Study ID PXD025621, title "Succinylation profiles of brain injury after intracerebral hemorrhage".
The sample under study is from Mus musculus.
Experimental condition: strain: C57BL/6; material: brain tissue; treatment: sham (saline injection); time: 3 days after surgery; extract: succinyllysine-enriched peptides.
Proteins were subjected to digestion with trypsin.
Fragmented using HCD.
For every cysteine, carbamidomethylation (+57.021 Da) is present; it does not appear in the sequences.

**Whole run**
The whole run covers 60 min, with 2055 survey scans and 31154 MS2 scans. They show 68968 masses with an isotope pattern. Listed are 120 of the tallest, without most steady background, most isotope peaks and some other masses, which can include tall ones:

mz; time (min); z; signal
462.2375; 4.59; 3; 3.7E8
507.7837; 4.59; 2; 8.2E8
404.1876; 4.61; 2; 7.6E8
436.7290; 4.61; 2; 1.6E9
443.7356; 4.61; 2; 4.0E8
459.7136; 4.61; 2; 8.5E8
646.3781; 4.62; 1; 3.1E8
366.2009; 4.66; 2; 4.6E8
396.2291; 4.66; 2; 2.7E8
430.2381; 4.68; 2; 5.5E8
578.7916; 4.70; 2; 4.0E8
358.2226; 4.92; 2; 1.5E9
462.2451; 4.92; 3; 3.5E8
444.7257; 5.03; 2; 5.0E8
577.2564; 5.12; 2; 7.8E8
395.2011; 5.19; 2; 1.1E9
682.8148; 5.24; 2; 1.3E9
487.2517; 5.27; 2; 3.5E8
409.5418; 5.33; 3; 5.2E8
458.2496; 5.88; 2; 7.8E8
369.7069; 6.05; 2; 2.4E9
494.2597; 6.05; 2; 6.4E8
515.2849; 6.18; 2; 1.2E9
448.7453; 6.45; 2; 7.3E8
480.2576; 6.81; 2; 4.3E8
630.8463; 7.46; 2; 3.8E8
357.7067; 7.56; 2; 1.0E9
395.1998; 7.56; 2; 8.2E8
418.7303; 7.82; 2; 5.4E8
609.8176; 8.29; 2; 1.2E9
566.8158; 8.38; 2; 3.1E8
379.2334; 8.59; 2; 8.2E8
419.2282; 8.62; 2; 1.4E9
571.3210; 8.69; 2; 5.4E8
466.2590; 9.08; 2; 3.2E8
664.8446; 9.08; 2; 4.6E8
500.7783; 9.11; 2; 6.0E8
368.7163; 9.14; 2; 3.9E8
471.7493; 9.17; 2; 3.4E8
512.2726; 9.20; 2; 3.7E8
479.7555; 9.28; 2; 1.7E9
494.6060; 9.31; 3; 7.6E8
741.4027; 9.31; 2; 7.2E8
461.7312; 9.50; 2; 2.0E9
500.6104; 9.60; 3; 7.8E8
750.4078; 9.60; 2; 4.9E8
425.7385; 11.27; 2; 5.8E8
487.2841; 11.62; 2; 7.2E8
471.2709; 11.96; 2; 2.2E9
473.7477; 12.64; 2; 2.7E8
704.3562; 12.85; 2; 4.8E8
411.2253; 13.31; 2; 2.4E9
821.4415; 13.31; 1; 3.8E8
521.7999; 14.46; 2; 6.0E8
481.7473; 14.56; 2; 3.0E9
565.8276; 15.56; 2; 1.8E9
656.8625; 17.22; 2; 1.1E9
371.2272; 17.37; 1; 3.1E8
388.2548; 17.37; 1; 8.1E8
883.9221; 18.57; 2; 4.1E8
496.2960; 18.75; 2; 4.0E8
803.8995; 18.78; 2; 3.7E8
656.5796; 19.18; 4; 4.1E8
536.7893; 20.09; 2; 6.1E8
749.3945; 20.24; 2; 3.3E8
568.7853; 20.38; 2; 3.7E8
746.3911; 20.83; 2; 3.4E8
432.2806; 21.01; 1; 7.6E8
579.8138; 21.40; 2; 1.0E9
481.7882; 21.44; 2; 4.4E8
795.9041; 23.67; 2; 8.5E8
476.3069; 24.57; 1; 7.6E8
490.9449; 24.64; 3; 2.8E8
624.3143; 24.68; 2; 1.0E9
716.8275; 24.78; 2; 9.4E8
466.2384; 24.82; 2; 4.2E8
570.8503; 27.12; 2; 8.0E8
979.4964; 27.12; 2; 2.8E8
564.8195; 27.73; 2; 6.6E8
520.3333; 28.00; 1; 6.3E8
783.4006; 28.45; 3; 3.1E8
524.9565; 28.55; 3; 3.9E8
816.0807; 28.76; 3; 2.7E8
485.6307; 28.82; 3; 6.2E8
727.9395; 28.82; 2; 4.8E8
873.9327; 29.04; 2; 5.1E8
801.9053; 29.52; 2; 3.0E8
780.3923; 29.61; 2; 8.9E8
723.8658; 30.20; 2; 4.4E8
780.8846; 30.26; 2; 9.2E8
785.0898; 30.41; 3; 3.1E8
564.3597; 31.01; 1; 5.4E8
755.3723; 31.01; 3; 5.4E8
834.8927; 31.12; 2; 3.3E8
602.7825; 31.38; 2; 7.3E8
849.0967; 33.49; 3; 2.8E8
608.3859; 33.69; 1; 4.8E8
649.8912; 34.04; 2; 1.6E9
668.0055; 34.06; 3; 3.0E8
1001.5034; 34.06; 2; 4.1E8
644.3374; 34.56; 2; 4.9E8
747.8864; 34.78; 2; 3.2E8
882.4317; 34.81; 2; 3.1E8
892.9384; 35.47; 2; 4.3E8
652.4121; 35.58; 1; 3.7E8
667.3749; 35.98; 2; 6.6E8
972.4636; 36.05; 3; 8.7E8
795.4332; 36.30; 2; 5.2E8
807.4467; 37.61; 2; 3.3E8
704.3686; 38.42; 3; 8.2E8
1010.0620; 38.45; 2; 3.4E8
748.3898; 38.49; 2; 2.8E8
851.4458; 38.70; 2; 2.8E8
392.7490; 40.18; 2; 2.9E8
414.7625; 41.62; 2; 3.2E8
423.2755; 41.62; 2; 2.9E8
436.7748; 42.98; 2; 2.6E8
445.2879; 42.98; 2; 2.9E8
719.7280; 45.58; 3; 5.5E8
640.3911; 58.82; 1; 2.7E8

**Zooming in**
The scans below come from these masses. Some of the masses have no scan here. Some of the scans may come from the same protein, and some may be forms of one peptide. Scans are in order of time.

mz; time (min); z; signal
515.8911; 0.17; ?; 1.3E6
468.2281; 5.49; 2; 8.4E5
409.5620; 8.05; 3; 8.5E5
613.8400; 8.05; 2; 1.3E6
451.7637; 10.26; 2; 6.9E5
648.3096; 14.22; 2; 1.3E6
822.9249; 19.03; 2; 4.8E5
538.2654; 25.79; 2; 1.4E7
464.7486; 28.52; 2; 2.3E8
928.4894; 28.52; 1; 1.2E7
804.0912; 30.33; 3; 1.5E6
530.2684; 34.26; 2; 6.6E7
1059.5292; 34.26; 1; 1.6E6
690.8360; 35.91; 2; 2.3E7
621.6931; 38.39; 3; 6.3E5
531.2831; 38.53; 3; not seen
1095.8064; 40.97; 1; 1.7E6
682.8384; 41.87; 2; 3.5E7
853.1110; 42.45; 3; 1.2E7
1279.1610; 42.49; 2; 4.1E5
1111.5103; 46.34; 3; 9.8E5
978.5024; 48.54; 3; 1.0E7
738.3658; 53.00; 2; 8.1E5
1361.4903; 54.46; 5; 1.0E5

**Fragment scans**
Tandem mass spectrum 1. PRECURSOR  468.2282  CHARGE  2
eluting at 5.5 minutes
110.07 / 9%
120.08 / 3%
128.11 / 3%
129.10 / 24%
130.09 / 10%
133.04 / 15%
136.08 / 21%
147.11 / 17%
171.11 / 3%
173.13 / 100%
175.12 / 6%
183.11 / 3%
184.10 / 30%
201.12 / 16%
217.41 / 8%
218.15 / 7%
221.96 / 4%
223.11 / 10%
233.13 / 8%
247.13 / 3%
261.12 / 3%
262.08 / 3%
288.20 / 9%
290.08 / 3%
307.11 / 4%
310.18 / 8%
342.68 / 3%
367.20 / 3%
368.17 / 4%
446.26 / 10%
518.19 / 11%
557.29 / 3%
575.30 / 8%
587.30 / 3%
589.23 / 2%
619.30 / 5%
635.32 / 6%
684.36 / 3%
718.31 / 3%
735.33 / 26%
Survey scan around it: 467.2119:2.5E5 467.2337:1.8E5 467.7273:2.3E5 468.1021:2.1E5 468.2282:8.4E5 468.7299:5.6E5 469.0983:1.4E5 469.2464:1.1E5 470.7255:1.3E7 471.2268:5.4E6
Assignments:
| m/z | ion |
|---|---|
| 173.13 | a2 |
| 735.33 | y5 |
| 129.10 | y1-H2O |
| 147.11 | y1 |
| 201.12 | b2 |
| 133.04 | imm C(cam) |
| 518.19 | internal CEK(succ) |
| 130.09 | y1-NH3 |
| 446.26 | y3 |
| 575.30 | y4 |
| 218.15 | y2 |
| 368.17 | y5²⁺ |
| 290.08 | internal CE |
| 718.31 | b5 |
| 183.11 | b2-H2O |
| 262.08 | internal CE-CO |
| 557.29 | y4-H2O |
| 589.23 | internal CEK(succ)A |
Top candidate: SLCEK(succ)AK
P(correct): 0.99
Source protein: Serine/threonine-protein phosphatase 2A catalytic subunit alpha isoform (Ppp2ca, P63330)

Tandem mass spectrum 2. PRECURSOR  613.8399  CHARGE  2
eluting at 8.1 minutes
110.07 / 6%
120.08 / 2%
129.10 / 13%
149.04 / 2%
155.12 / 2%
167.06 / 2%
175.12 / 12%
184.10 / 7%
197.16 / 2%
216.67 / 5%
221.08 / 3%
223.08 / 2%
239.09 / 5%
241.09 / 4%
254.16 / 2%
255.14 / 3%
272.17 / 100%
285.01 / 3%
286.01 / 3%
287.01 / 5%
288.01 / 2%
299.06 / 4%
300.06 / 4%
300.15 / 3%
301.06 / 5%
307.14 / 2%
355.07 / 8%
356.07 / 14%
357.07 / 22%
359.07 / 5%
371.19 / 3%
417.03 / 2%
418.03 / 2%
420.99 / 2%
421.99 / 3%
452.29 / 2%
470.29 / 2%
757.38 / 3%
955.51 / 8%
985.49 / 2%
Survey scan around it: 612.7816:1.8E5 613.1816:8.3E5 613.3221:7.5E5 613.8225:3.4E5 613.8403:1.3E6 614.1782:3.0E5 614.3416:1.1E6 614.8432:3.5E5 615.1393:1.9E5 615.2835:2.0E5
Assignments:
| m/z | ion |
|---|---|
| 272.17 | y2 |
| 175.12 | y1 |
| 955.51 | b8 |
| 371.19 | internal K(succ)AA |
| 255.14 | y2-NH3 |
| 300.15 | internal K(succ)A |
| 757.38 | y7 |
| 470.29 | b3 |
| 254.16 | y2-H2O |
| 452.29 | b3-H2O |
| 985.49 | y8 |
Top candidate: KIK(succ)AAVEDPR
P(correct): 0.90
Source protein: Dihydrolipoyllysine-residue succinyltransferase component of 2-oxoglutarate dehydrogenase complex, mitochondrial (Dlst, Q9D2G2)

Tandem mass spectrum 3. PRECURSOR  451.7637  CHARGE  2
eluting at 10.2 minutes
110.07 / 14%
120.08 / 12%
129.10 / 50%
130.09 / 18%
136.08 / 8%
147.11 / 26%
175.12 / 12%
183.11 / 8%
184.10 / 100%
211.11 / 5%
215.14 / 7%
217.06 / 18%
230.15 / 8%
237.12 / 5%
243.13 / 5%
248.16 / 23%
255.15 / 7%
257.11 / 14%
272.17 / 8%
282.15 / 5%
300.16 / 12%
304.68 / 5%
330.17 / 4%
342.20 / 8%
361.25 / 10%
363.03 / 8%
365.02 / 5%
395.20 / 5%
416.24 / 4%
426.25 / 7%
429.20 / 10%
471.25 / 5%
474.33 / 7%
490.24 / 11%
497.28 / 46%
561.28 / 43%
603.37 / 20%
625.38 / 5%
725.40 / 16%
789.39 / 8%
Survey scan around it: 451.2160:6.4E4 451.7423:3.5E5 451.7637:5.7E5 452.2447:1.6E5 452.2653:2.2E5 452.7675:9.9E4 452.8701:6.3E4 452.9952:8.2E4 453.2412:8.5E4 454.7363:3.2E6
Assignments:
| m/z | ion |
|---|---|
| 129.10 | y1-H2O |
| 147.11 | y1 |
| 248.16 | y2 |
| 603.37 | y5 |
| 130.09 | y1-NH3 |
| 300.16 | b2 |
| 361.25 | y3 |
| 429.20 | b3 |
| 230.15 | y2-H2O |
| 474.33 | y4 |
| 471.25 | internal K(succ)EI |
| 282.15 | b2-H2O |
| 416.24 | y6²⁺ |
Top candidate: AK(succ)EILTK
P(correct): 0.98
Source protein: Serine/threonine-protein phosphatase 2A catalytic subunit alpha isoform (Ppp2ca, P63330) (or a close relative)

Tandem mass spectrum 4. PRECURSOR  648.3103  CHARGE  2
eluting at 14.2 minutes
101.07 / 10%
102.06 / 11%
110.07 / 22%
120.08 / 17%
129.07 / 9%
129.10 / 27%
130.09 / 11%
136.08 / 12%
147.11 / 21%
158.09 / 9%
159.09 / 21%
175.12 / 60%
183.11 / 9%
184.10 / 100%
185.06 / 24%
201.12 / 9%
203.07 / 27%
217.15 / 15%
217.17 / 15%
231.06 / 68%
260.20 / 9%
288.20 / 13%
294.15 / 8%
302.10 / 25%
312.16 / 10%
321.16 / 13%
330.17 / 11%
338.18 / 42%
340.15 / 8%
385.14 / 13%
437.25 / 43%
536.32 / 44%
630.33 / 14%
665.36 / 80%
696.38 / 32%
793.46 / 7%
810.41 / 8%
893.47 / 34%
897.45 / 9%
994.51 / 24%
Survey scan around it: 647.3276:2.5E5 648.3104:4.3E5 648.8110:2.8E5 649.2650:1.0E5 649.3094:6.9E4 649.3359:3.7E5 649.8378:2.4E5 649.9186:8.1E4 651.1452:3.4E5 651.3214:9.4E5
Assignments:
| m/z | ion |
|---|---|
| 665.36 | y5 |
| 231.06 | b2 |
| 175.12 | y1 |
| 536.32 | y4 |
| 437.25 | y3 |
| 338.18 | y2 |
| 893.47 | y6 |
| 203.07 | a2 |
| 302.10 | b3 |
| 994.51 | y7 |
| 321.16 | y2-NH3 |
| 385.14 | b4-H2O |
| 136.08 | imm Y |
| 330.17 | internal TK(succ) |
| 102.06 | imm E |
| 312.16 | internal TK(succ)-H2O |
| 158.09 | y1-NH3 |
Top candidate: DDATK(succ)EVVYR
P(correct): 0.90
Source protein: Dihydrolipoyllysine-residue succinyltransferase component of 2-oxoglutarate dehydrogenase complex, mitochondrial (Dlst, Q9D2G2)

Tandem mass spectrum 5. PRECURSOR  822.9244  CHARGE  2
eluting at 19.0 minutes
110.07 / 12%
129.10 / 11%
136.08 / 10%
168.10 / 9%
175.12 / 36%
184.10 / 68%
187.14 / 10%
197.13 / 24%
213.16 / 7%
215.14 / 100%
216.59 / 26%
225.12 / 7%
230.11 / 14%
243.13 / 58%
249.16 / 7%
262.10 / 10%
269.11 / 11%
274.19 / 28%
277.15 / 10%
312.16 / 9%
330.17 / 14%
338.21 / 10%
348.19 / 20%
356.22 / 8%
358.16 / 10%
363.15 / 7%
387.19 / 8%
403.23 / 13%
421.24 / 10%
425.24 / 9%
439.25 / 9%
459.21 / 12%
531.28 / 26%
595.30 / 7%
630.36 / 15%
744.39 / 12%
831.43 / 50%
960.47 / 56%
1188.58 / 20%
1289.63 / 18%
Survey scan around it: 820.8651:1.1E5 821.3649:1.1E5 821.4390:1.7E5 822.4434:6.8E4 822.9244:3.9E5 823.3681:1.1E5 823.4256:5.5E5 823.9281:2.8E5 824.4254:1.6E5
Assignments:
| m/z | ion |
|---|---|
| 215.14 | a2 |
| 243.13 | b2 |
| 960.47 | y8 |
| 831.43 | y7 |
| 175.12 | y1 |
| 274.19 | y2 |
| 531.28 | y4 |
| 1188.58 | y9 |
| 1289.63 | y10 |
| 630.36 | y5 |
| 330.17 | internal TK(succ) |
| 403.23 | y3 |
| 744.39 | y6 |
| 459.21 | internal TK(succ)E |
| 358.16 | internal K(succ)E |
| 338.21 | b3-H2O |
| 312.16 | internal TK(succ)-H2O |
| 439.25 | b4-H2O |
| 356.22 | b3 |
| 225.12 | b2-H2O |
Top candidate: EILTK(succ)ESNVQEVR
P(correct): 0.99
Source protein: Serine/threonine-protein phosphatase 2A catalytic subunit alpha isoform (Ppp2ca, P63330) (or a close relative)

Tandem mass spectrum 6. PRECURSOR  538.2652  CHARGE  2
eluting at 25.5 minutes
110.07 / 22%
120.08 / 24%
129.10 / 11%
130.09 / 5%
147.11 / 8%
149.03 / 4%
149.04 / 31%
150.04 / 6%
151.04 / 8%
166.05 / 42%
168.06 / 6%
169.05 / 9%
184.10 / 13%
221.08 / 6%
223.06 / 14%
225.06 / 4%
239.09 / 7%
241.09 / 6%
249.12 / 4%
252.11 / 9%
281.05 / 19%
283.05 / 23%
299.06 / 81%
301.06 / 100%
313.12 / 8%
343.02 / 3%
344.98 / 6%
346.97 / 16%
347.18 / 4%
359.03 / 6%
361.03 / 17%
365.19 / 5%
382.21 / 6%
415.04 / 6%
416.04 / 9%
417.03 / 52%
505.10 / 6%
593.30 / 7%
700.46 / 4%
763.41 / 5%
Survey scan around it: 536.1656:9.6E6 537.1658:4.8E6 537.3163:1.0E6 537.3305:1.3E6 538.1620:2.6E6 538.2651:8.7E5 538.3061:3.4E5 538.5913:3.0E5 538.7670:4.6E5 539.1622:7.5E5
Assignments:
| m/z | ion |
|---|---|
| 166.05 | y1 |
| 120.08 | imm F |
| 110.07 | imm H |
| 252.11 | b2 |
| 313.12 | y2 |
| 593.30 | b4 |
| 763.41 | b6 |
| 365.19 | b3 |
| 249.12 | y2-CH4SO |
| 347.18 | b3-H2O |
Top candidate: HNLK(succ)LGFM(ox)
P(correct): 0.90
Source protein: Dihydrolipoyllysine-residue succinyltransferase component of 2-oxoglutarate dehydrogenase complex, mitochondrial (Dlst, Q9D2G2)

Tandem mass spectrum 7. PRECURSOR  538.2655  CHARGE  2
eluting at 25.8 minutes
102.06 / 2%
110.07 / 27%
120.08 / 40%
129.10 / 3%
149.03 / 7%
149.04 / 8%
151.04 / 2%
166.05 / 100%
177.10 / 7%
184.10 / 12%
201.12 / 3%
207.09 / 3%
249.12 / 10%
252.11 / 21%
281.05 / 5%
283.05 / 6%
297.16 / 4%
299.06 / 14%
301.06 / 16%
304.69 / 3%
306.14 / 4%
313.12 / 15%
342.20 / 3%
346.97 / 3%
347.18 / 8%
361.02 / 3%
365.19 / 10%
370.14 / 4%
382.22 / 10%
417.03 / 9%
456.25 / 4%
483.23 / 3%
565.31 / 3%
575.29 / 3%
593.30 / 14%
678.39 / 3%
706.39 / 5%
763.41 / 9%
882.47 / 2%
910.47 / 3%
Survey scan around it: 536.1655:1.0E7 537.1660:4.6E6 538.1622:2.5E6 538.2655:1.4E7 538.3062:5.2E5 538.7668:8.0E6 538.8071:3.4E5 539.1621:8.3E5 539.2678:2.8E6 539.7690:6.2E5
The same precursor as scan 6 and at about the same time. Recurring here: that scan's b2, b3, b4, b6, y1 and y2.
Assignments:
| m/z | ion |
|---|---|
| 166.05 | y1 |
| 120.08 | imm F |
| 110.07 | imm H |
| 252.11 | b2 |
| 313.12 | y2 |
| 593.30 | b4 |
| 249.12 | y2-CH4SO |
| 365.19 | b3 |
| 763.41 | b6 |
| 347.18 | b3-H2O |
| 706.39 | b5 |
| 370.14 | y3 |
| 306.14 | y3-CH4SO |
| 297.16 | b4²⁺ |
| 910.47 | b7 |
| 483.23 | y4 |
| 678.39 | a5 |
| 575.29 | b4-H2O |
| 342.20 | internal LK(succ) |
| 565.31 | a4 |
| 102.06 | y1-CH4SO |
Top candidate: HNLK(succ)LGFM(ox)
P(correct): 0.90
Source protein: Dihydrolipoyllysine-residue succinyltransferase component of 2-oxoglutarate dehydrogenase complex, mitochondrial (Dlst, Q9D2G2)

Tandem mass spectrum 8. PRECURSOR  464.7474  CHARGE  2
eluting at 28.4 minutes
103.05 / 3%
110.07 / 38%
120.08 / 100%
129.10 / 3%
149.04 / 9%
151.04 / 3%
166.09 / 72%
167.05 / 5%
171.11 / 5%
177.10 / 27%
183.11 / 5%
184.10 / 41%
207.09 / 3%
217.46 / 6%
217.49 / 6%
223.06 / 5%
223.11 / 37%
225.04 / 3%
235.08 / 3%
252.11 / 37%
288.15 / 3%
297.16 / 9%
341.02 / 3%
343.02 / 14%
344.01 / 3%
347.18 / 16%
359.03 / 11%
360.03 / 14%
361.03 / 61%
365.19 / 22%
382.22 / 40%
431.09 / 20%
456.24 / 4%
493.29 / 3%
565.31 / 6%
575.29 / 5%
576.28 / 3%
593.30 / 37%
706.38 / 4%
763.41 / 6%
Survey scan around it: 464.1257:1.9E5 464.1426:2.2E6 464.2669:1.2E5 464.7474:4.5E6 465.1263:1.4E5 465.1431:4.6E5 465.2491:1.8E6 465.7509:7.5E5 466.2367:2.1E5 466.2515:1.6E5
Against scan 6, the neutral mass is about 147.04 Da lighter. Shared peaks include that scan's b2, b3, b4 and b6. Shifted by that mass: scan 6's y2 to 166.09 (y1 here).
Assignments:
| m/z | ion |
|---|---|
| 120.08 | imm F |
| 166.09 | y1 |
| 110.07 | imm H |
| 223.11 | y2 |
| 252.11 | b2 |
| 593.30 | b4 |
| 365.19 | b3 |
| 347.18 | b3-H2O |
| 297.16 | b4²⁺ |
| 565.31 | a4 |
| 763.41 | b6 |
| 171.11 | internal LG |
| 575.29 | b4-H2O |
| 456.24 | internal NLK(succ) |
| 706.38 | b5 |
| 288.15 | b4-H2O²⁺ |
| 235.08 | b2-NH3 |
Top candidate: HNLK(succ)LGF
P(correct): 0.90
Source protein: Dihydrolipoyllysine-residue succinyltransferase component of 2-oxoglutarate dehydrogenase complex, mitochondrial (Dlst, Q9D2G2)

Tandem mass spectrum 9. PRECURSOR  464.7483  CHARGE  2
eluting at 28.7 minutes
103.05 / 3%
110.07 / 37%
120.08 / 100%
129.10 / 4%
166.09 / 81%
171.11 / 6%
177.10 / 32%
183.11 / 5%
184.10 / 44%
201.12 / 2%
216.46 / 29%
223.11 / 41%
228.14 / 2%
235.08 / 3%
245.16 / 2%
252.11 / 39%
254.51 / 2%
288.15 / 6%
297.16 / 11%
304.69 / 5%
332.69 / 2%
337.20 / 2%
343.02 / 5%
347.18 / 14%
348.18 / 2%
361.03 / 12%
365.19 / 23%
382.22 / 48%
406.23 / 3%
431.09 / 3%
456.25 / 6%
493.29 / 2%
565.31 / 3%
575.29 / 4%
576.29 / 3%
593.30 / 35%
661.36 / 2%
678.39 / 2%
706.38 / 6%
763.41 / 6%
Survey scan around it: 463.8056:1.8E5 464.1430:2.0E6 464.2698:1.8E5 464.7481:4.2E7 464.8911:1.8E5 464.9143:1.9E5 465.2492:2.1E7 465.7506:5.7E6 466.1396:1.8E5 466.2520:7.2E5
Same precursor as scan 8 and at about the same time. Recurring here: scan 8's b2, b3, b4, b4²⁺, b5, b6, y1 and y2.
Assignments:
| m/z | ion |
|---|---|
| 120.08 | imm F |
| 166.09 | y1 |
| 223.11 | y2 |
| 252.11 | b2 |
| 110.07 | imm H |
| 593.30 | b4 |
| 365.19 | b3 |
| 347.18 | b3-H2O |
| 297.16 | b4²⁺ |
| 763.41 | b6 |
| 456.25 | internal NLK(succ) |
| 288.15 | b4-H2O²⁺ |
| 171.11 | internal LG |
| 706.38 | b5 |
| 575.29 | b4-H2O |
| 565.31 | a4 |
| 235.08 | b2-NH3 |
| 337.20 | a3 |
| 228.14 | internal NL |
| 678.39 | a5 |
Top candidate: HNLK(succ)LGF
P(correct): 0.90
Source protein: Dihydrolipoyllysine-residue succinyltransferase component of 2-oxoglutarate dehydrogenase complex, mitochondrial (Dlst, Q9D2G2)

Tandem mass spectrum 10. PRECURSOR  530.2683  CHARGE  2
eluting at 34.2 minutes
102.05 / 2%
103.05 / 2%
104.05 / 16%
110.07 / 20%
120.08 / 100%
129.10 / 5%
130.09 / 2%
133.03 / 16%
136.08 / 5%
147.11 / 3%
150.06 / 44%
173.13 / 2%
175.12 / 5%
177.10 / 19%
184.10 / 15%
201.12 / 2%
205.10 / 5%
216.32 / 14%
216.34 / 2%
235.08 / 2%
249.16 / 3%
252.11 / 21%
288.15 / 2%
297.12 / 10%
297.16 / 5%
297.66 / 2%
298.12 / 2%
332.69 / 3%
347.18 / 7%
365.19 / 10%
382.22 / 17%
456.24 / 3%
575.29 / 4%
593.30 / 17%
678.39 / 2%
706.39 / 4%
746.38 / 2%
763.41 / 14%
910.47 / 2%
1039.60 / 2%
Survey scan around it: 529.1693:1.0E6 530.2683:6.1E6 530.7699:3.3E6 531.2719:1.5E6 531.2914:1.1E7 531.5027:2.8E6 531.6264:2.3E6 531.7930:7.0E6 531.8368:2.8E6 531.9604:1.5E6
Against scan 6, the neutral mass is about 15.99 Da lighter. The peaks in common include scan 6's b2, b3, b4 and b6. Shifted by that mass: scan 6's y1 to 150.06, y2 to 297.12.
Assignments:
| m/z | ion |
|---|---|
| 120.08 | imm F |
| 150.06 | y1 |
| 252.11 | b2 |
| 110.07 | imm H |
| 177.10 | internal GF-CO |
| 593.30 | b4 |
| 104.05 | imm M |
| 763.41 | b6 |
| 365.19 | b3 |
| 297.12 | y2 |
| 347.18 | b3-H2O |
| 205.10 | internal GF |
| 706.39 | b5 |
| 575.29 | b4-H2O |
| 456.24 | internal NLK(succ) |
| 235.08 | b2-NH3 |
| 288.15 | b4-H2O²⁺ |
| 678.39 | a5 |
| 910.47 | b7 |
| 746.38 | b6-NH3 |
Top candidate: HNLK(succ)LGFM
P(correct): 0.90
Source protein: Dihydrolipoyllysine-residue succinyltransferase component of 2-oxoglutarate dehydrogenase complex, mitochondrial (Dlst, Q9D2G2)

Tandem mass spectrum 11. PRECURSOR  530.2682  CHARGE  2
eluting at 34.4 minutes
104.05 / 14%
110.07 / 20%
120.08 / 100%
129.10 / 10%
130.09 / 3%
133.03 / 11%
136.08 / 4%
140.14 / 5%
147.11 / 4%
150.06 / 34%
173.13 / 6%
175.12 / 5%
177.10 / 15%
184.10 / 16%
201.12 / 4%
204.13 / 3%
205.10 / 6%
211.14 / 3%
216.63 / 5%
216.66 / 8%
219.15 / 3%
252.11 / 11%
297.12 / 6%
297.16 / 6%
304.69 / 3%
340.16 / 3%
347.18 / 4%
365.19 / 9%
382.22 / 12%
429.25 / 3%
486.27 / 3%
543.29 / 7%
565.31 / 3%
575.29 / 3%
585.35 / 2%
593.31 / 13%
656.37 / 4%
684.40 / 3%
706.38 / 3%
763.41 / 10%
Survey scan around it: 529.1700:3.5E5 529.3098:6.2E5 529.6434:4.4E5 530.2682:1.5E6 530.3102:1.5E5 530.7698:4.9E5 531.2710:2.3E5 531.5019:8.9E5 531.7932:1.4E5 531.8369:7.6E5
Same precursor as scan 10 and at about the same time. Recurring here: that scan's b2, b3, b4, b5, b6, y1 and y2.
Assignments:
| m/z | ion |
|---|---|
| 120.08 | imm F |
| 150.06 | y1 |
| 110.07 | imm H |
| 177.10 | internal GF-CO |
| 104.05 | imm M |
| 593.31 | b4 |
| 382.22 | b6²⁺ |
| 252.11 | b2 |
| 763.41 | b6 |
| 365.19 | b3 |
| 297.12 | y2 |
| 297.16 | b4²⁺ |
| 205.10 | internal GF |
| 347.18 | b3-H2O |
| 575.29 | b4-H2O |
| 565.31 | a4 |
| 706.38 | b5 |
Top candidate: HNLK(succ)LGFM
P(correct): 0.90
Source protein: Dihydrolipoyllysine-residue succinyltransferase component of 2-oxoglutarate dehydrogenase complex, mitochondrial (Dlst, Q9D2G2)

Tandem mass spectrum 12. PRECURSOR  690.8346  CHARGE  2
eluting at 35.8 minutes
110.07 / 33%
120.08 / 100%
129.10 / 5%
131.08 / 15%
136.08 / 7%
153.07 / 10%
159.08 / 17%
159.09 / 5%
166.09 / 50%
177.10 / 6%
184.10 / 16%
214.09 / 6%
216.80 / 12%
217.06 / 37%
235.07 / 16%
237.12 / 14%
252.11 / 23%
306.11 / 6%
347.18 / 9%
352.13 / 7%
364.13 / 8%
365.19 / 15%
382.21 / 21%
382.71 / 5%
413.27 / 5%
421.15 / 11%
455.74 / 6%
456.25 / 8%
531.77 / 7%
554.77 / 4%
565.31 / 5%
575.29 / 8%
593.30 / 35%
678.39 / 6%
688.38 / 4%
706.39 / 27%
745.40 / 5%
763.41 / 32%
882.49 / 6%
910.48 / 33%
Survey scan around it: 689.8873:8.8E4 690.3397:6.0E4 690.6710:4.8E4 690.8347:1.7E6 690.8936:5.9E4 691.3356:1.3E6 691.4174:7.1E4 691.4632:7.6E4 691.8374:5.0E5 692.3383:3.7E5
Against scan 7, this peptide measures about 305.14 Da heavier. The peaks in common include that scan's b2, b3, b4, b5, b6 and b7.
Assignments:
| m/z | ion |
|---|---|
| 120.08 | imm F |
| 166.09 | y1 |
| 217.06 | internal M(ox)S-H2O |
| 593.30 | b4 |
| 910.48 | b7 |
| 110.07 | imm H |
| 763.41 | b6 |
| 706.39 | b5 |
| 252.11 | b2 |
| 382.21 | b6²⁺ |
| 159.08 | internal SA |
| 235.07 | internal M(ox)S |
| 131.08 | internal SA-CO |
| 365.19 | b3 |
| 237.12 | y2 |
| 347.18 | b3-H2O |
| 456.25 | internal NLK(succ) |
| 575.29 | b4-H2O |
| 352.13 | internal GFM(ox) |
| 306.11 | internal M(ox)SA |
| 882.49 | a7 |
| 455.74 | b7²⁺ |
| 678.39 | a5 |
| 565.31 | a4 |
| 745.40 | b6-H2O |
| 688.38 | b5-H2O |
Top candidate: HNLK(succ)LGFM(ox)SAF
P(correct): 0.90
Source protein: Dihydrolipoyllysine-residue succinyltransferase component of 2-oxoglutarate dehydrogenase complex, mitochondrial (Dlst, Q9D2G2)

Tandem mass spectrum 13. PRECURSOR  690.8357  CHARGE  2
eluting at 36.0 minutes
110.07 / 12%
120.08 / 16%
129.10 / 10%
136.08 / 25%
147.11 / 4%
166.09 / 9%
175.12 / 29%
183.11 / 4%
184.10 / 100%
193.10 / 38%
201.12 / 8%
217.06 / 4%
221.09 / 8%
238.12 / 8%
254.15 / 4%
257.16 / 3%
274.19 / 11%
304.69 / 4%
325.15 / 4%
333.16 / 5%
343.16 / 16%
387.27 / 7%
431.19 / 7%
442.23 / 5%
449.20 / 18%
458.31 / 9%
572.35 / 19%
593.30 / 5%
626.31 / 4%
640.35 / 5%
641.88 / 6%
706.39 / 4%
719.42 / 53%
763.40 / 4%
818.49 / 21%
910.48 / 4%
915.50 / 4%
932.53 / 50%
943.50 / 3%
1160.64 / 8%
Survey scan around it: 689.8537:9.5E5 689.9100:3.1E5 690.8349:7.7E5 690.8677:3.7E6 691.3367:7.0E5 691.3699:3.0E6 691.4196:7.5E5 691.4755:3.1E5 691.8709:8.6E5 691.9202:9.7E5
Assignments:
| m/z | ion |
|---|---|
| 120.08 | imm F |
| 110.07 | imm H |
| 166.09 | y1 |
| 593.30 | b4 |
| 763.40 | b6 |
| 706.39 | b5 |
| 910.48 | b7 |
Top candidate: HNLK(succ)LGFM(ox)SAF
P(correct): 0.40
Source protein: Dihydrolipoyllysine-residue succinyltransferase component of 2-oxoglutarate dehydrogenase complex, mitochondrial (Dlst, Q9D2G2), if the peptide is right

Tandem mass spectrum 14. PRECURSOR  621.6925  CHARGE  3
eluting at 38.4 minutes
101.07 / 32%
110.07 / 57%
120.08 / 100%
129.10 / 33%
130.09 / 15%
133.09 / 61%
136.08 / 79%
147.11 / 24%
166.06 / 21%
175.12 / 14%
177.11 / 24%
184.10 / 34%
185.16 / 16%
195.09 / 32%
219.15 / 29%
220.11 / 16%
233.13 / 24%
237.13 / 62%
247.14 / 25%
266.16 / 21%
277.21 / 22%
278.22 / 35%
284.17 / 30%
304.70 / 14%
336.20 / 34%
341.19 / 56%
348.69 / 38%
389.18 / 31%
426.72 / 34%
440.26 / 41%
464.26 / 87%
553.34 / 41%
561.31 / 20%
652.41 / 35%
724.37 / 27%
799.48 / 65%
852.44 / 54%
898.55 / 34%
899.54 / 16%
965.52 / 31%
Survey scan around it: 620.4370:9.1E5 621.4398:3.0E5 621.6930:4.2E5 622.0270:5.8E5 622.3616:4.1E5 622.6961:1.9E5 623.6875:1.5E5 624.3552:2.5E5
Assignments:
| m/z | ion |
|---|---|
| 120.08 | imm F |
| 464.26 | b4 |
| 136.08 | imm Y |
| 799.48 | y7 |
| 237.13 | b2 |
| 110.07 | imm H |
| 341.19 | y3 |
| 852.44 | b7 |
| 553.34 | y5 |
| 440.26 | y4 |
| 652.41 | y6 |
| 426.72 | b7²⁺ |
| 336.20 | b3 |
| 898.55 | y8 |
| 129.10 | y1-H2O |
| 101.07 | imm Q |
| 195.09 | internal GH |
| 389.18 | internal QPY |
| 965.52 | b8 |
| 284.17 | y2 |
| 219.15 | internal VF-CO |
| 724.37 | b6 |
| 247.14 | internal VF |
| 147.11 | y1 |
| 266.16 | y2-H2O |
| 561.31 | b5 |
| 130.09 | y1-NH3 |
Top candidate: VHVQPYQIVFVLVGHK
P(correct): 0.99
Source protein: Ras-related protein Rab-39B (Rab39b, Q8BHC1)

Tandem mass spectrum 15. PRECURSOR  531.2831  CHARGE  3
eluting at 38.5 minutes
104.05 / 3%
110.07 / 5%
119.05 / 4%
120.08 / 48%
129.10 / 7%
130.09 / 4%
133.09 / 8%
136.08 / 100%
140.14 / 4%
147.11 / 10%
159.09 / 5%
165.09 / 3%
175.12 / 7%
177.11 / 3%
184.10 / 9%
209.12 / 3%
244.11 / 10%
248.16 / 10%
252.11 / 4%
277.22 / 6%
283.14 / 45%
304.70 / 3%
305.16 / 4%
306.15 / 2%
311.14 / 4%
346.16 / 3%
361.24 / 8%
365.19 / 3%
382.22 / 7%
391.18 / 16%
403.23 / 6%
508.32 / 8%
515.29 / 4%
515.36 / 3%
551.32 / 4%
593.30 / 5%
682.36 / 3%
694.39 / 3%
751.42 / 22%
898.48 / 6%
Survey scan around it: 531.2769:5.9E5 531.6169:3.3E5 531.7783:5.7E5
Relative to scan 10, this peptide measures about 532.31 Da heavier. The peaks in common include scan 10's b2, b3 and b4. Shifted by that mass: that scan's y1 to 682.36 (y6 here).
Assignments:
| m/z | ion |
|---|---|
| 120.08 | imm F |
| 147.11 | y1 |
| 129.10 | y1-H2O |
| 110.07 | imm H |
| 593.30 | b4 |
| 130.09 | y1-NH3 |
| 252.11 | b2 |
| 551.32 | y5 |
| 682.36 | y6 |
| 104.05 | imm M |
| 365.19 | b3 |
| 306.15 | internal SAF |
Top candidate: HNLK(succ)LGFMSAFVK
P(correct): 0.99
Source protein: Dihydrolipoyllysine-residue succinyltransferase component of 2-oxoglutarate dehydrogenase complex, mitochondrial (Dlst, Q9D2G2)

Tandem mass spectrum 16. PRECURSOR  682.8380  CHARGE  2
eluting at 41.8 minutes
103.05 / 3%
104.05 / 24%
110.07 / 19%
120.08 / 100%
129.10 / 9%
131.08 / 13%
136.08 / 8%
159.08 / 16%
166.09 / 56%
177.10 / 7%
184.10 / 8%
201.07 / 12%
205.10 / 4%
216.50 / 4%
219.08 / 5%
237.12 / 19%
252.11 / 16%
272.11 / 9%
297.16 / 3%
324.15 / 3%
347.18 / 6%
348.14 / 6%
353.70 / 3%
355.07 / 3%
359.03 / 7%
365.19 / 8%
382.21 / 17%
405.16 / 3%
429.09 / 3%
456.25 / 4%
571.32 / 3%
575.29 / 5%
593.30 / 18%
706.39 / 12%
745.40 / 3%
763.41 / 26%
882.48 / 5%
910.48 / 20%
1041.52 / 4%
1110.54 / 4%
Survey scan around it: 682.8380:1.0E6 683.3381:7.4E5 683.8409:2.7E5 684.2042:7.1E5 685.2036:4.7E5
Compared with scan 12, this peptide measures about 15.99 Da lighter. The peaks in common include that scan's b3, b4, b5, b6, b6²⁺, b7, y1 and y2.
Assignments:
| m/z | ion |
|---|---|
| 120.08 | imm F |
| 166.09 | y1 |
| 763.41 | b6 |
| 104.05 | imm M |
| 910.48 | b7 |
| 110.07 | imm H |
| 237.12 | y2 |
| 593.30 | b4 |
| 382.21 | b6²⁺ |
| 159.08 | internal SA |
| 252.11 | b2 |
| 131.08 | internal SA-CO |
| 706.39 | b5 |
| 201.07 | internal MS-H2O |
| 365.19 | b3 |
| 177.10 | internal GF-CO |
| 347.18 | b3-H2O |
| 219.08 | internal MS |
| 575.29 | b4-H2O |
| 882.48 | a7 |
| 456.25 | internal NLK(succ) |
| 1110.54 | b9-H2O |
| 205.10 | internal GF |
| 1041.52 | b8 |
| 745.40 | b6-H2O |
| 353.70 | b5²⁺ |
| 324.15 | y3 |
Top candidate: HNLK(succ)LGFMSAF
P(correct): 0.90
Source protein: Dihydrolipoyllysine-residue succinyltransferase component of 2-oxoglutarate dehydrogenase complex, mitochondrial (Dlst, Q9D2G2)

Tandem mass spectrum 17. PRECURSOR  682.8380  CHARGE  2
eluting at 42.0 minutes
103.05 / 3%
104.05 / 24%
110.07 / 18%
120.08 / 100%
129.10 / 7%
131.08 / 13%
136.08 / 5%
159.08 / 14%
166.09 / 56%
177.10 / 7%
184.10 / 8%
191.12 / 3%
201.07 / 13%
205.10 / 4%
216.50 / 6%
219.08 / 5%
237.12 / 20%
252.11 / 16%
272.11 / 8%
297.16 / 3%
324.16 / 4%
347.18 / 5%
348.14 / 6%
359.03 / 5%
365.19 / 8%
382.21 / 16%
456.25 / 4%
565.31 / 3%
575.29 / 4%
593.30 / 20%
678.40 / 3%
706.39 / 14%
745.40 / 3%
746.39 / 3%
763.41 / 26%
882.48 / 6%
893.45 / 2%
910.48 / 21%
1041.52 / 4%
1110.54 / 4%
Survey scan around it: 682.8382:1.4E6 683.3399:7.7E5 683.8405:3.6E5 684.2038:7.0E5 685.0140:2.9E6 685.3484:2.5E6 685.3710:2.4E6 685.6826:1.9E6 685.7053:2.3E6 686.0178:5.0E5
Same precursor as scan 16 and at about the same time. The peaks in common include scan 16's b5, b6, b6²⁺, b7, b8, y1, y2 and y3.
Assignments:
| m/z | ion |
|---|---|
| 120.08 | imm F |
| 166.09 | y1 |
| 763.41 | b6 |
| 104.05 | imm M |
| 910.48 | b7 |
| 593.30 | b4 |
| 237.12 | y2 |
| 110.07 | imm H |
| 252.11 | b2 |
| 382.21 | b6²⁺ |
| 159.08 | internal SA |
| 706.39 | b5 |
| 131.08 | internal SA-CO |
| 201.07 | internal MS-H2O |
| 365.19 | b3 |
| 177.10 | internal GF-CO |
| 882.48 | a7 |
| 219.08 | internal MS |
| 347.18 | b3-H2O |
| 1110.54 | b9-H2O |
| 456.25 | internal NLK(succ) |
| 205.10 | internal GF |
| 1041.52 | b8 |
| 575.29 | b4-H2O |
| 324.16 | y3 |
| 745.40 | b6-H2O |
| 565.31 | a4 |
| 678.40 | a5 |
| 746.39 | b6-NH3 |
| 893.45 | b7-NH3 |
Top candidate: HNLK(succ)LGFMSAF
P(correct): 0.90
Source protein: Dihydrolipoyllysine-residue succinyltransferase component of 2-oxoglutarate dehydrogenase complex, mitochondrial (Dlst, Q9D2G2)

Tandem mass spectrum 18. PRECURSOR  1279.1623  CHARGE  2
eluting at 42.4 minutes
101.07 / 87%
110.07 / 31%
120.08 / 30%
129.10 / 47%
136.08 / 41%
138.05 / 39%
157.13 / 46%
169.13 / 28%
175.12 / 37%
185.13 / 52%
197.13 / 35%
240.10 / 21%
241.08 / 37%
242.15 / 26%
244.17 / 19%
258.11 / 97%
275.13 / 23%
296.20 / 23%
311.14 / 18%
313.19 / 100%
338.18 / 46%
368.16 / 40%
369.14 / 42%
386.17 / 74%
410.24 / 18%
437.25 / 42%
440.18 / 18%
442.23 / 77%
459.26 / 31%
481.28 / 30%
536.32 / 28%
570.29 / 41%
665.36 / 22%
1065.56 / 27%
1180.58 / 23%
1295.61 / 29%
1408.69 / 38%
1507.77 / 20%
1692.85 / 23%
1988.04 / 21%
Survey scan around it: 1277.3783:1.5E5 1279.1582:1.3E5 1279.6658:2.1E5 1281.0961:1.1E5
Compared with scan 4, this peptide measures about 1261.70 Da heavier. Recurring here: scan 4's y1, y2, y3, y4 and y5.
Assignments:
| m/z | ion |
|---|---|
| 313.19 | b3 |
| 258.11 | internal QE |
| 101.07 | imm Q |
| 442.23 | b4 |
| 386.17 | internal QEQ |
| 185.13 | b2 |
| 157.13 | a2 |
| 338.18 | y2 |
| 437.25 | y3 |
| 570.29 | b5 |
| 136.08 | imm Y |
| 368.16 | internal QEQ-H2O |
| 1408.69 | y11 |
| 175.12 | y1 |
| 197.13 | internal PV |
| 481.28 | internal PVVNA |
| 1295.61 | y10 |
| 536.32 | y4 |
| 169.13 | internal PV-CO |
| 1065.56 | y8 |
| 242.15 | internal LQ |
| 1180.58 | y9 |
| 296.20 | internal PVV |
| 1692.85 | y14 |
| 665.36 | y5 |
| 240.10 | internal QE-H2O |
| 1988.04 | y17 |
| 1507.77 | y12 |
| 410.24 | internal PVVN |
Top candidate: ALQEQPVVNAVIDDATK(succ)EVVYR
P(correct): 0.90
Source protein: Dihydrolipoyllysine-residue succinyltransferase component of 2-oxoglutarate dehydrogenase complex, mitochondrial (Dlst, Q9D2G2)

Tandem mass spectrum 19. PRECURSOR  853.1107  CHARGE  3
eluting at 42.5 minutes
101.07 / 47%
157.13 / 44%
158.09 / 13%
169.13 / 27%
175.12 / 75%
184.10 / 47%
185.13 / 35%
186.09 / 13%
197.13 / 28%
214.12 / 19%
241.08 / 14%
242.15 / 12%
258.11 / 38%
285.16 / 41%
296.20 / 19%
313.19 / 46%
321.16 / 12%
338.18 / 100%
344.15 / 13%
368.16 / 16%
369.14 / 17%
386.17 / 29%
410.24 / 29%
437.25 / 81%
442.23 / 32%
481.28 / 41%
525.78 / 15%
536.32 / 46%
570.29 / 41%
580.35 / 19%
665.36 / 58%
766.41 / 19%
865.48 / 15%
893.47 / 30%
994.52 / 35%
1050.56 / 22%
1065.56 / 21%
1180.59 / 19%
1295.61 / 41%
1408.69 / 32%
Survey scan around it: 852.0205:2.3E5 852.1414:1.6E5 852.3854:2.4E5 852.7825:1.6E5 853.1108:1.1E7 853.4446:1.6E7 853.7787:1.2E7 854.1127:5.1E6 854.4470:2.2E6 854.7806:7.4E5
Same neutral mass as scan 18, at another charge and at about the same time. Recurring here: that scan's y2, y3, y4, y5, y8, y9, y10 and y11.
Assignments:
| m/z | ion |
|---|---|
| 338.18 | y2 |
| 437.25 | y3 |
| 175.12 | y1 |
| 665.36 | y5 |
| 101.07 | imm Q |
| 313.19 | b3 |
| 536.32 | y4 |
| 157.13 | a2 |
| 481.28 | internal PVVNA |
| 570.29 | b5 |
| 285.16 | internal VNA |
| 1295.61 | y10 |
| 258.11 | internal QE |
| 994.52 | y7 |
| 185.13 | b2 |
| 442.23 | b4 |
| 1408.69 | y11 |
| 893.47 | y6 |
| 386.17 | internal QEQ |
| 410.24 | internal PVVN |
| 197.13 | internal PV |
| 169.13 | internal PV-CO |
| 1050.56 | b10 |
| 1065.56 | y8 |
| 1180.59 | y9 |
| 296.20 | internal PVV |
| 214.12 | internal VN |
| 580.35 | internal PVVNAV |
| 766.41 | b7 |
| 368.16 | internal QEQ-H2O |
| 865.48 | b8 |
| 158.09 | y1-NH3 |
| 344.15 | internal IDD |
| 186.09 | internal NA |
| 321.16 | y2-NH3 |
| 242.15 | internal LQ |
Top candidate: ALQEQPVVNAVIDDATK(succ)EVVYR
P(correct): 0.90
Source protein: Dihydrolipoyllysine-residue succinyltransferase component of 2-oxoglutarate dehydrogenase complex, mitochondrial (Dlst, Q9D2G2)

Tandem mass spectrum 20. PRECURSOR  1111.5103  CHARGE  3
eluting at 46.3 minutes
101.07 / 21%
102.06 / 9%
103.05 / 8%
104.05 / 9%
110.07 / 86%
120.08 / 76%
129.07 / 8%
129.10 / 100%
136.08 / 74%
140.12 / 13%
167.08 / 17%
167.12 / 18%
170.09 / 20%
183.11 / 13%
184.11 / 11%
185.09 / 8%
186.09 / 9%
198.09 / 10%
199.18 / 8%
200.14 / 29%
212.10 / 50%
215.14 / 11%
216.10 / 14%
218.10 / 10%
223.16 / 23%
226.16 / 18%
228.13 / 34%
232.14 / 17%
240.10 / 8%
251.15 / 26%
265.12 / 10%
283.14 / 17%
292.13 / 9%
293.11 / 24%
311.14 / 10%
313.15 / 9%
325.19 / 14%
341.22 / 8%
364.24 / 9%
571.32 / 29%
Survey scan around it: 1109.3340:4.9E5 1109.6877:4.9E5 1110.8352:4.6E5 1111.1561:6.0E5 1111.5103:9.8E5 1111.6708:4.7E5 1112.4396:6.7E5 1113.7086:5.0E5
Assignments: no assignments
Top candidate: unidentified

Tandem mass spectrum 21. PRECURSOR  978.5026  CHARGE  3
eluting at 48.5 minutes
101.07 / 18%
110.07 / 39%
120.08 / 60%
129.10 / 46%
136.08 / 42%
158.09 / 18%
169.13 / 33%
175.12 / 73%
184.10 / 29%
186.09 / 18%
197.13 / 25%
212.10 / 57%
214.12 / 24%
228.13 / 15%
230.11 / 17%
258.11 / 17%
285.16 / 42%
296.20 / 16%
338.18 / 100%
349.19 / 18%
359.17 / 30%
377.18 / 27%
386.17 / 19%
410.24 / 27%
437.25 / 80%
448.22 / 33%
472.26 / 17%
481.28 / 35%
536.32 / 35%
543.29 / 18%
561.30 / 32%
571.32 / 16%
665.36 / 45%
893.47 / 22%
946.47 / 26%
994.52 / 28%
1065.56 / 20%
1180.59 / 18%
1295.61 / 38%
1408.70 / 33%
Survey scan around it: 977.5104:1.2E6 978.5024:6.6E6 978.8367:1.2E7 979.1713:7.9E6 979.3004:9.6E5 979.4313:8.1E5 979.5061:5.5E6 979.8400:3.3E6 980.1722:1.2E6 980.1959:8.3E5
Relative to scan 19, the neutral mass is about 376.18 Da heavier. Recurring here: that scan's y4, y5, y6, y7, y8, y9, y10 and y11. Shifted by that mass: that scan's b2 to 561.30 (b6 here), b5 to 946.47 (b9 here).
Assignments:
| m/z | ion |
|---|---|
| 338.18 | y2 |
| 437.25 | y3 |
| 175.12 | y1 |
| 120.08 | imm F |
| 212.10 | b3-H2O |
| 665.36 | y5 |
| 136.08 | imm Y |
| 285.16 | internal VNA |
| 1295.61 | y10 |
| 481.28 | internal PVVNA |
| 536.32 | y4 |
| 1408.70 | y11 |
| 169.13 | internal PV-CO |
| 448.22 | b5 |
| 561.30 | b6 |
| 359.17 | b4-H2O |
| 994.52 | y7 |
| 377.18 | b4 |
| 410.24 | internal PVVN |
| 946.47 | b9 |
| 197.13 | internal PV |
| 214.12 | internal VN |
| 893.47 | y6 |
| 1065.56 | y8 |
| 386.17 | internal QEQ |
| 158.09 | y1-NH3 |
| 186.09 | internal NA |
| 1180.59 | y9 |
| 543.29 | b6-H2O |
| 101.07 | imm Q |
| 349.19 | a4 |
| 230.11 | b3 |
| 258.11 | internal QE |
| 296.20 | internal PVV |
Top candidate: ASAFALQEQPVVNAVIDDATK(succ)EVVYR
P(correct): 0.99
Source protein: Dihydrolipoyllysine-residue succinyltransferase component of 2-oxoglutarate dehydrogenase complex, mitochondrial (Dlst, Q9D2G2)

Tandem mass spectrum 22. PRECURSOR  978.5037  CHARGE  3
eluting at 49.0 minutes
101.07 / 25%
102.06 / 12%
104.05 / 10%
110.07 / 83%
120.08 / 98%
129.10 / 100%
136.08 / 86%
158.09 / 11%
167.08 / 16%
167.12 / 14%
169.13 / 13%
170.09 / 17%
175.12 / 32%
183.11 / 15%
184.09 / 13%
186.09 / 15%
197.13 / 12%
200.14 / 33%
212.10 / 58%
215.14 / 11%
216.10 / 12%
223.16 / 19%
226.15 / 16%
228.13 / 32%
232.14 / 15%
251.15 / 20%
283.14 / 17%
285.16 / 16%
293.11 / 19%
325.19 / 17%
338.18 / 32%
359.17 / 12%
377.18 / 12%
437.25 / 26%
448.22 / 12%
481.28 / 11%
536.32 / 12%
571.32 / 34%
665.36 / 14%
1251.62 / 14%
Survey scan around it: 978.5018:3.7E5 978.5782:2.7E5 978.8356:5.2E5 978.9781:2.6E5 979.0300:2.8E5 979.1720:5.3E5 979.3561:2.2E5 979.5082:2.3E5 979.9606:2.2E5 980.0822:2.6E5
The same precursor as scan 21. Shared peaks include that scan's b4, b5, y1, y2, y3, y4 and y5.
Assignments:
| m/z | ion |
|---|---|
| 120.08 | imm F |
| 136.08 | imm Y |
| 212.10 | b3-H2O |
| 338.18 | y2 |
| 175.12 | y1 |
| 437.25 | y3 |
| 101.07 | imm Q |
| 325.19 | internal QPV |
| 285.16 | internal VNA |
| 665.36 | y5 |
| 102.06 | imm E |
| 359.17 | b4-H2O |
| 536.32 | y4 |
| 448.22 | b5 |
| 377.18 | b4 |
| 481.28 | internal PVVNA |
| 158.09 | y1-NH3 |
Top candidate: ASAFALQEQPVVNAVIDDATK(succ)EVVYR
P(correct): 0.90
Source protein: Dihydrolipoyllysine-residue succinyltransferase component of 2-oxoglutarate dehydrogenase complex, mitochondrial (Dlst, Q9D2G2)

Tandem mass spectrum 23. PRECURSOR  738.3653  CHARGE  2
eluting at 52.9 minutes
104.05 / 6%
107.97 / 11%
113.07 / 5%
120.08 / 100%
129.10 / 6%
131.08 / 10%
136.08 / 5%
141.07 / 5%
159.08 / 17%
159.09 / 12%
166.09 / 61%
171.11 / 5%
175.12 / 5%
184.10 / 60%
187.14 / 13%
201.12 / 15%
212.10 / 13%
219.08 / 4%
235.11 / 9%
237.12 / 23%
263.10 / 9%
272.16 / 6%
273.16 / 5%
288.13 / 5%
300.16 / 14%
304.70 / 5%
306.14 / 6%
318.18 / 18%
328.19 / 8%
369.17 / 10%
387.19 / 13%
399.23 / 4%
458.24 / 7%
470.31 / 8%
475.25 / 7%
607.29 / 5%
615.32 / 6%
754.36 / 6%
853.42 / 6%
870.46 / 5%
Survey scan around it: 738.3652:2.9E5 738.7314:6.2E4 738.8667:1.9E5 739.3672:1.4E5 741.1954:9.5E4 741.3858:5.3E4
Assignments:
| m/z | ion |
|---|---|
| 120.08 | imm F |
| 166.09 | y1 |
| 237.12 | y2 |
| 318.18 | b3 |
| 159.08 | internal SA |
| 300.16 | internal K(succ)A |
| 131.08 | internal SA-CO |
| 328.19 | internal VK(succ) |
| 475.25 | internal FVK(succ) |
| 104.05 | imm M |
| 272.16 | internal K(succ)A-CO |
| 306.14 | y3-H2O |
| 754.36 | b7 |
| 853.42 | b8 |
| 171.11 | b2 |
| 607.29 | b6 |
| 141.07 | internal SA-H2O |
| 399.23 | internal VK(succ)A |
| 219.08 | internal MS |
Top candidate: LGFMSAFVK(succ)ASAF
P(correct): 0.90
Source protein: Dihydrolipoyllysine-residue succinyltransferase component of 2-oxoglutarate dehydrogenase complex, mitochondrial (Dlst, Q9D2G2)

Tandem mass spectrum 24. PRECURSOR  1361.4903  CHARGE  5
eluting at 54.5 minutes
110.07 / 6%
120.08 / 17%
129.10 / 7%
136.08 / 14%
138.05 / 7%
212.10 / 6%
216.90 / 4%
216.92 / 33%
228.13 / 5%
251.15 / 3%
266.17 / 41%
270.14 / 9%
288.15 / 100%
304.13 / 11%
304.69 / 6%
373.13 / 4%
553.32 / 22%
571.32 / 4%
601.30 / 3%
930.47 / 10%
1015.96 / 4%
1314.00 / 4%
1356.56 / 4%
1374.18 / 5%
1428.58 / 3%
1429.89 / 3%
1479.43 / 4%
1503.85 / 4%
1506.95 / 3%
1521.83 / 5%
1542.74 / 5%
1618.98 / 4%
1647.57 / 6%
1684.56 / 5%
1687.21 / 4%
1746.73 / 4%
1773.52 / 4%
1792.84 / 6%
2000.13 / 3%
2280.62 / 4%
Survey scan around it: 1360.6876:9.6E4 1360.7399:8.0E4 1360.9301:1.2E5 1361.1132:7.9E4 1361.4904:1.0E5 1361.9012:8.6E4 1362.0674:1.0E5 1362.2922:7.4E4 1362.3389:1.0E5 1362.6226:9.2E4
Assignments: no assignments
Top candidate: no confident match

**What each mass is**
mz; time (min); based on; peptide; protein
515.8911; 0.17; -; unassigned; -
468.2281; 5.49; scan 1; SLCEK(succ)AK; Ppp2ca
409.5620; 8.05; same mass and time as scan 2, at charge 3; KIK(succ)AAVEDPR; Dlst
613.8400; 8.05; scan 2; KIK(succ)AAVEDPR; Dlst
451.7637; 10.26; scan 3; AK(succ)EILTK; Ppp2ca (or a close relative)
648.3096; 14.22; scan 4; DDATK(succ)EVVYR; Dlst
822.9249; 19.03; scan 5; EILTK(succ)ESNVQEVR; Ppp2ca (or a close relative)
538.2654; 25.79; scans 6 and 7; HNLK(succ)LGFM(ox); Dlst
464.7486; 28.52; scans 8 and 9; HNLK(succ)LGF; Dlst
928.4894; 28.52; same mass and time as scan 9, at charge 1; HNLK(succ)LGF; Dlst
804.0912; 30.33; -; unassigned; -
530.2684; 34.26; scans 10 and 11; HNLK(succ)LGFM; Dlst
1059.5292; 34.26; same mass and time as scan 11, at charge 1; HNLK(succ)LGFM; Dlst
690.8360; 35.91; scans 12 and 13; HNLK(succ)LGFM(ox)SAF; Dlst
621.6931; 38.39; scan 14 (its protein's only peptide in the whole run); VHVQPYQIVFVLVGHK; Rab39b (rests on one peptide)
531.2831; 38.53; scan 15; HNLK(succ)LGFMSAFVK; Dlst
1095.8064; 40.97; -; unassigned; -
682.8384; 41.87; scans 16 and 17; HNLK(succ)LGFMSAF; Dlst
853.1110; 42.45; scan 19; ALQEQPVVNAVIDDATK(succ)EVVYR; Dlst
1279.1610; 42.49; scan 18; ALQEQPVVNAVIDDATK(succ)EVVYR; Dlst
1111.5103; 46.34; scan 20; unassigned; -
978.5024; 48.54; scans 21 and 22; ASAFALQEQPVVNAVIDDATK(succ)EVVYR; Dlst
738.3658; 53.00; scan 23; LGFMSAFVK(succ)ASAF; Dlst
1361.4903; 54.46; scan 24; unassigned; -

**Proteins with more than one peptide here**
- Scans 1, 3 and 5: 3 peptides of Serine/threonine-protein phosphatase 2A catalytic subunit alpha isoform (Ppp2ca, P63330). These scans cover residues 30-49 of its 309 residues. 2 of the peptides could also come from a close relative.
- Scans 2, 4, 6, 7, 8, 9, 10, 11, 12, 15, 16, 17, 18, 19, 21, 22 and 23: 9 peptides of Dihydrolipoyllysine-residue succinyltransferase component of 2-oxoglutarate dehydrogenase complex, mitochondrial (Dlst, Q9D2G2). These scans cover residues 275-313 and 439-448 of its 454 residues. Scan 13 may belong here too.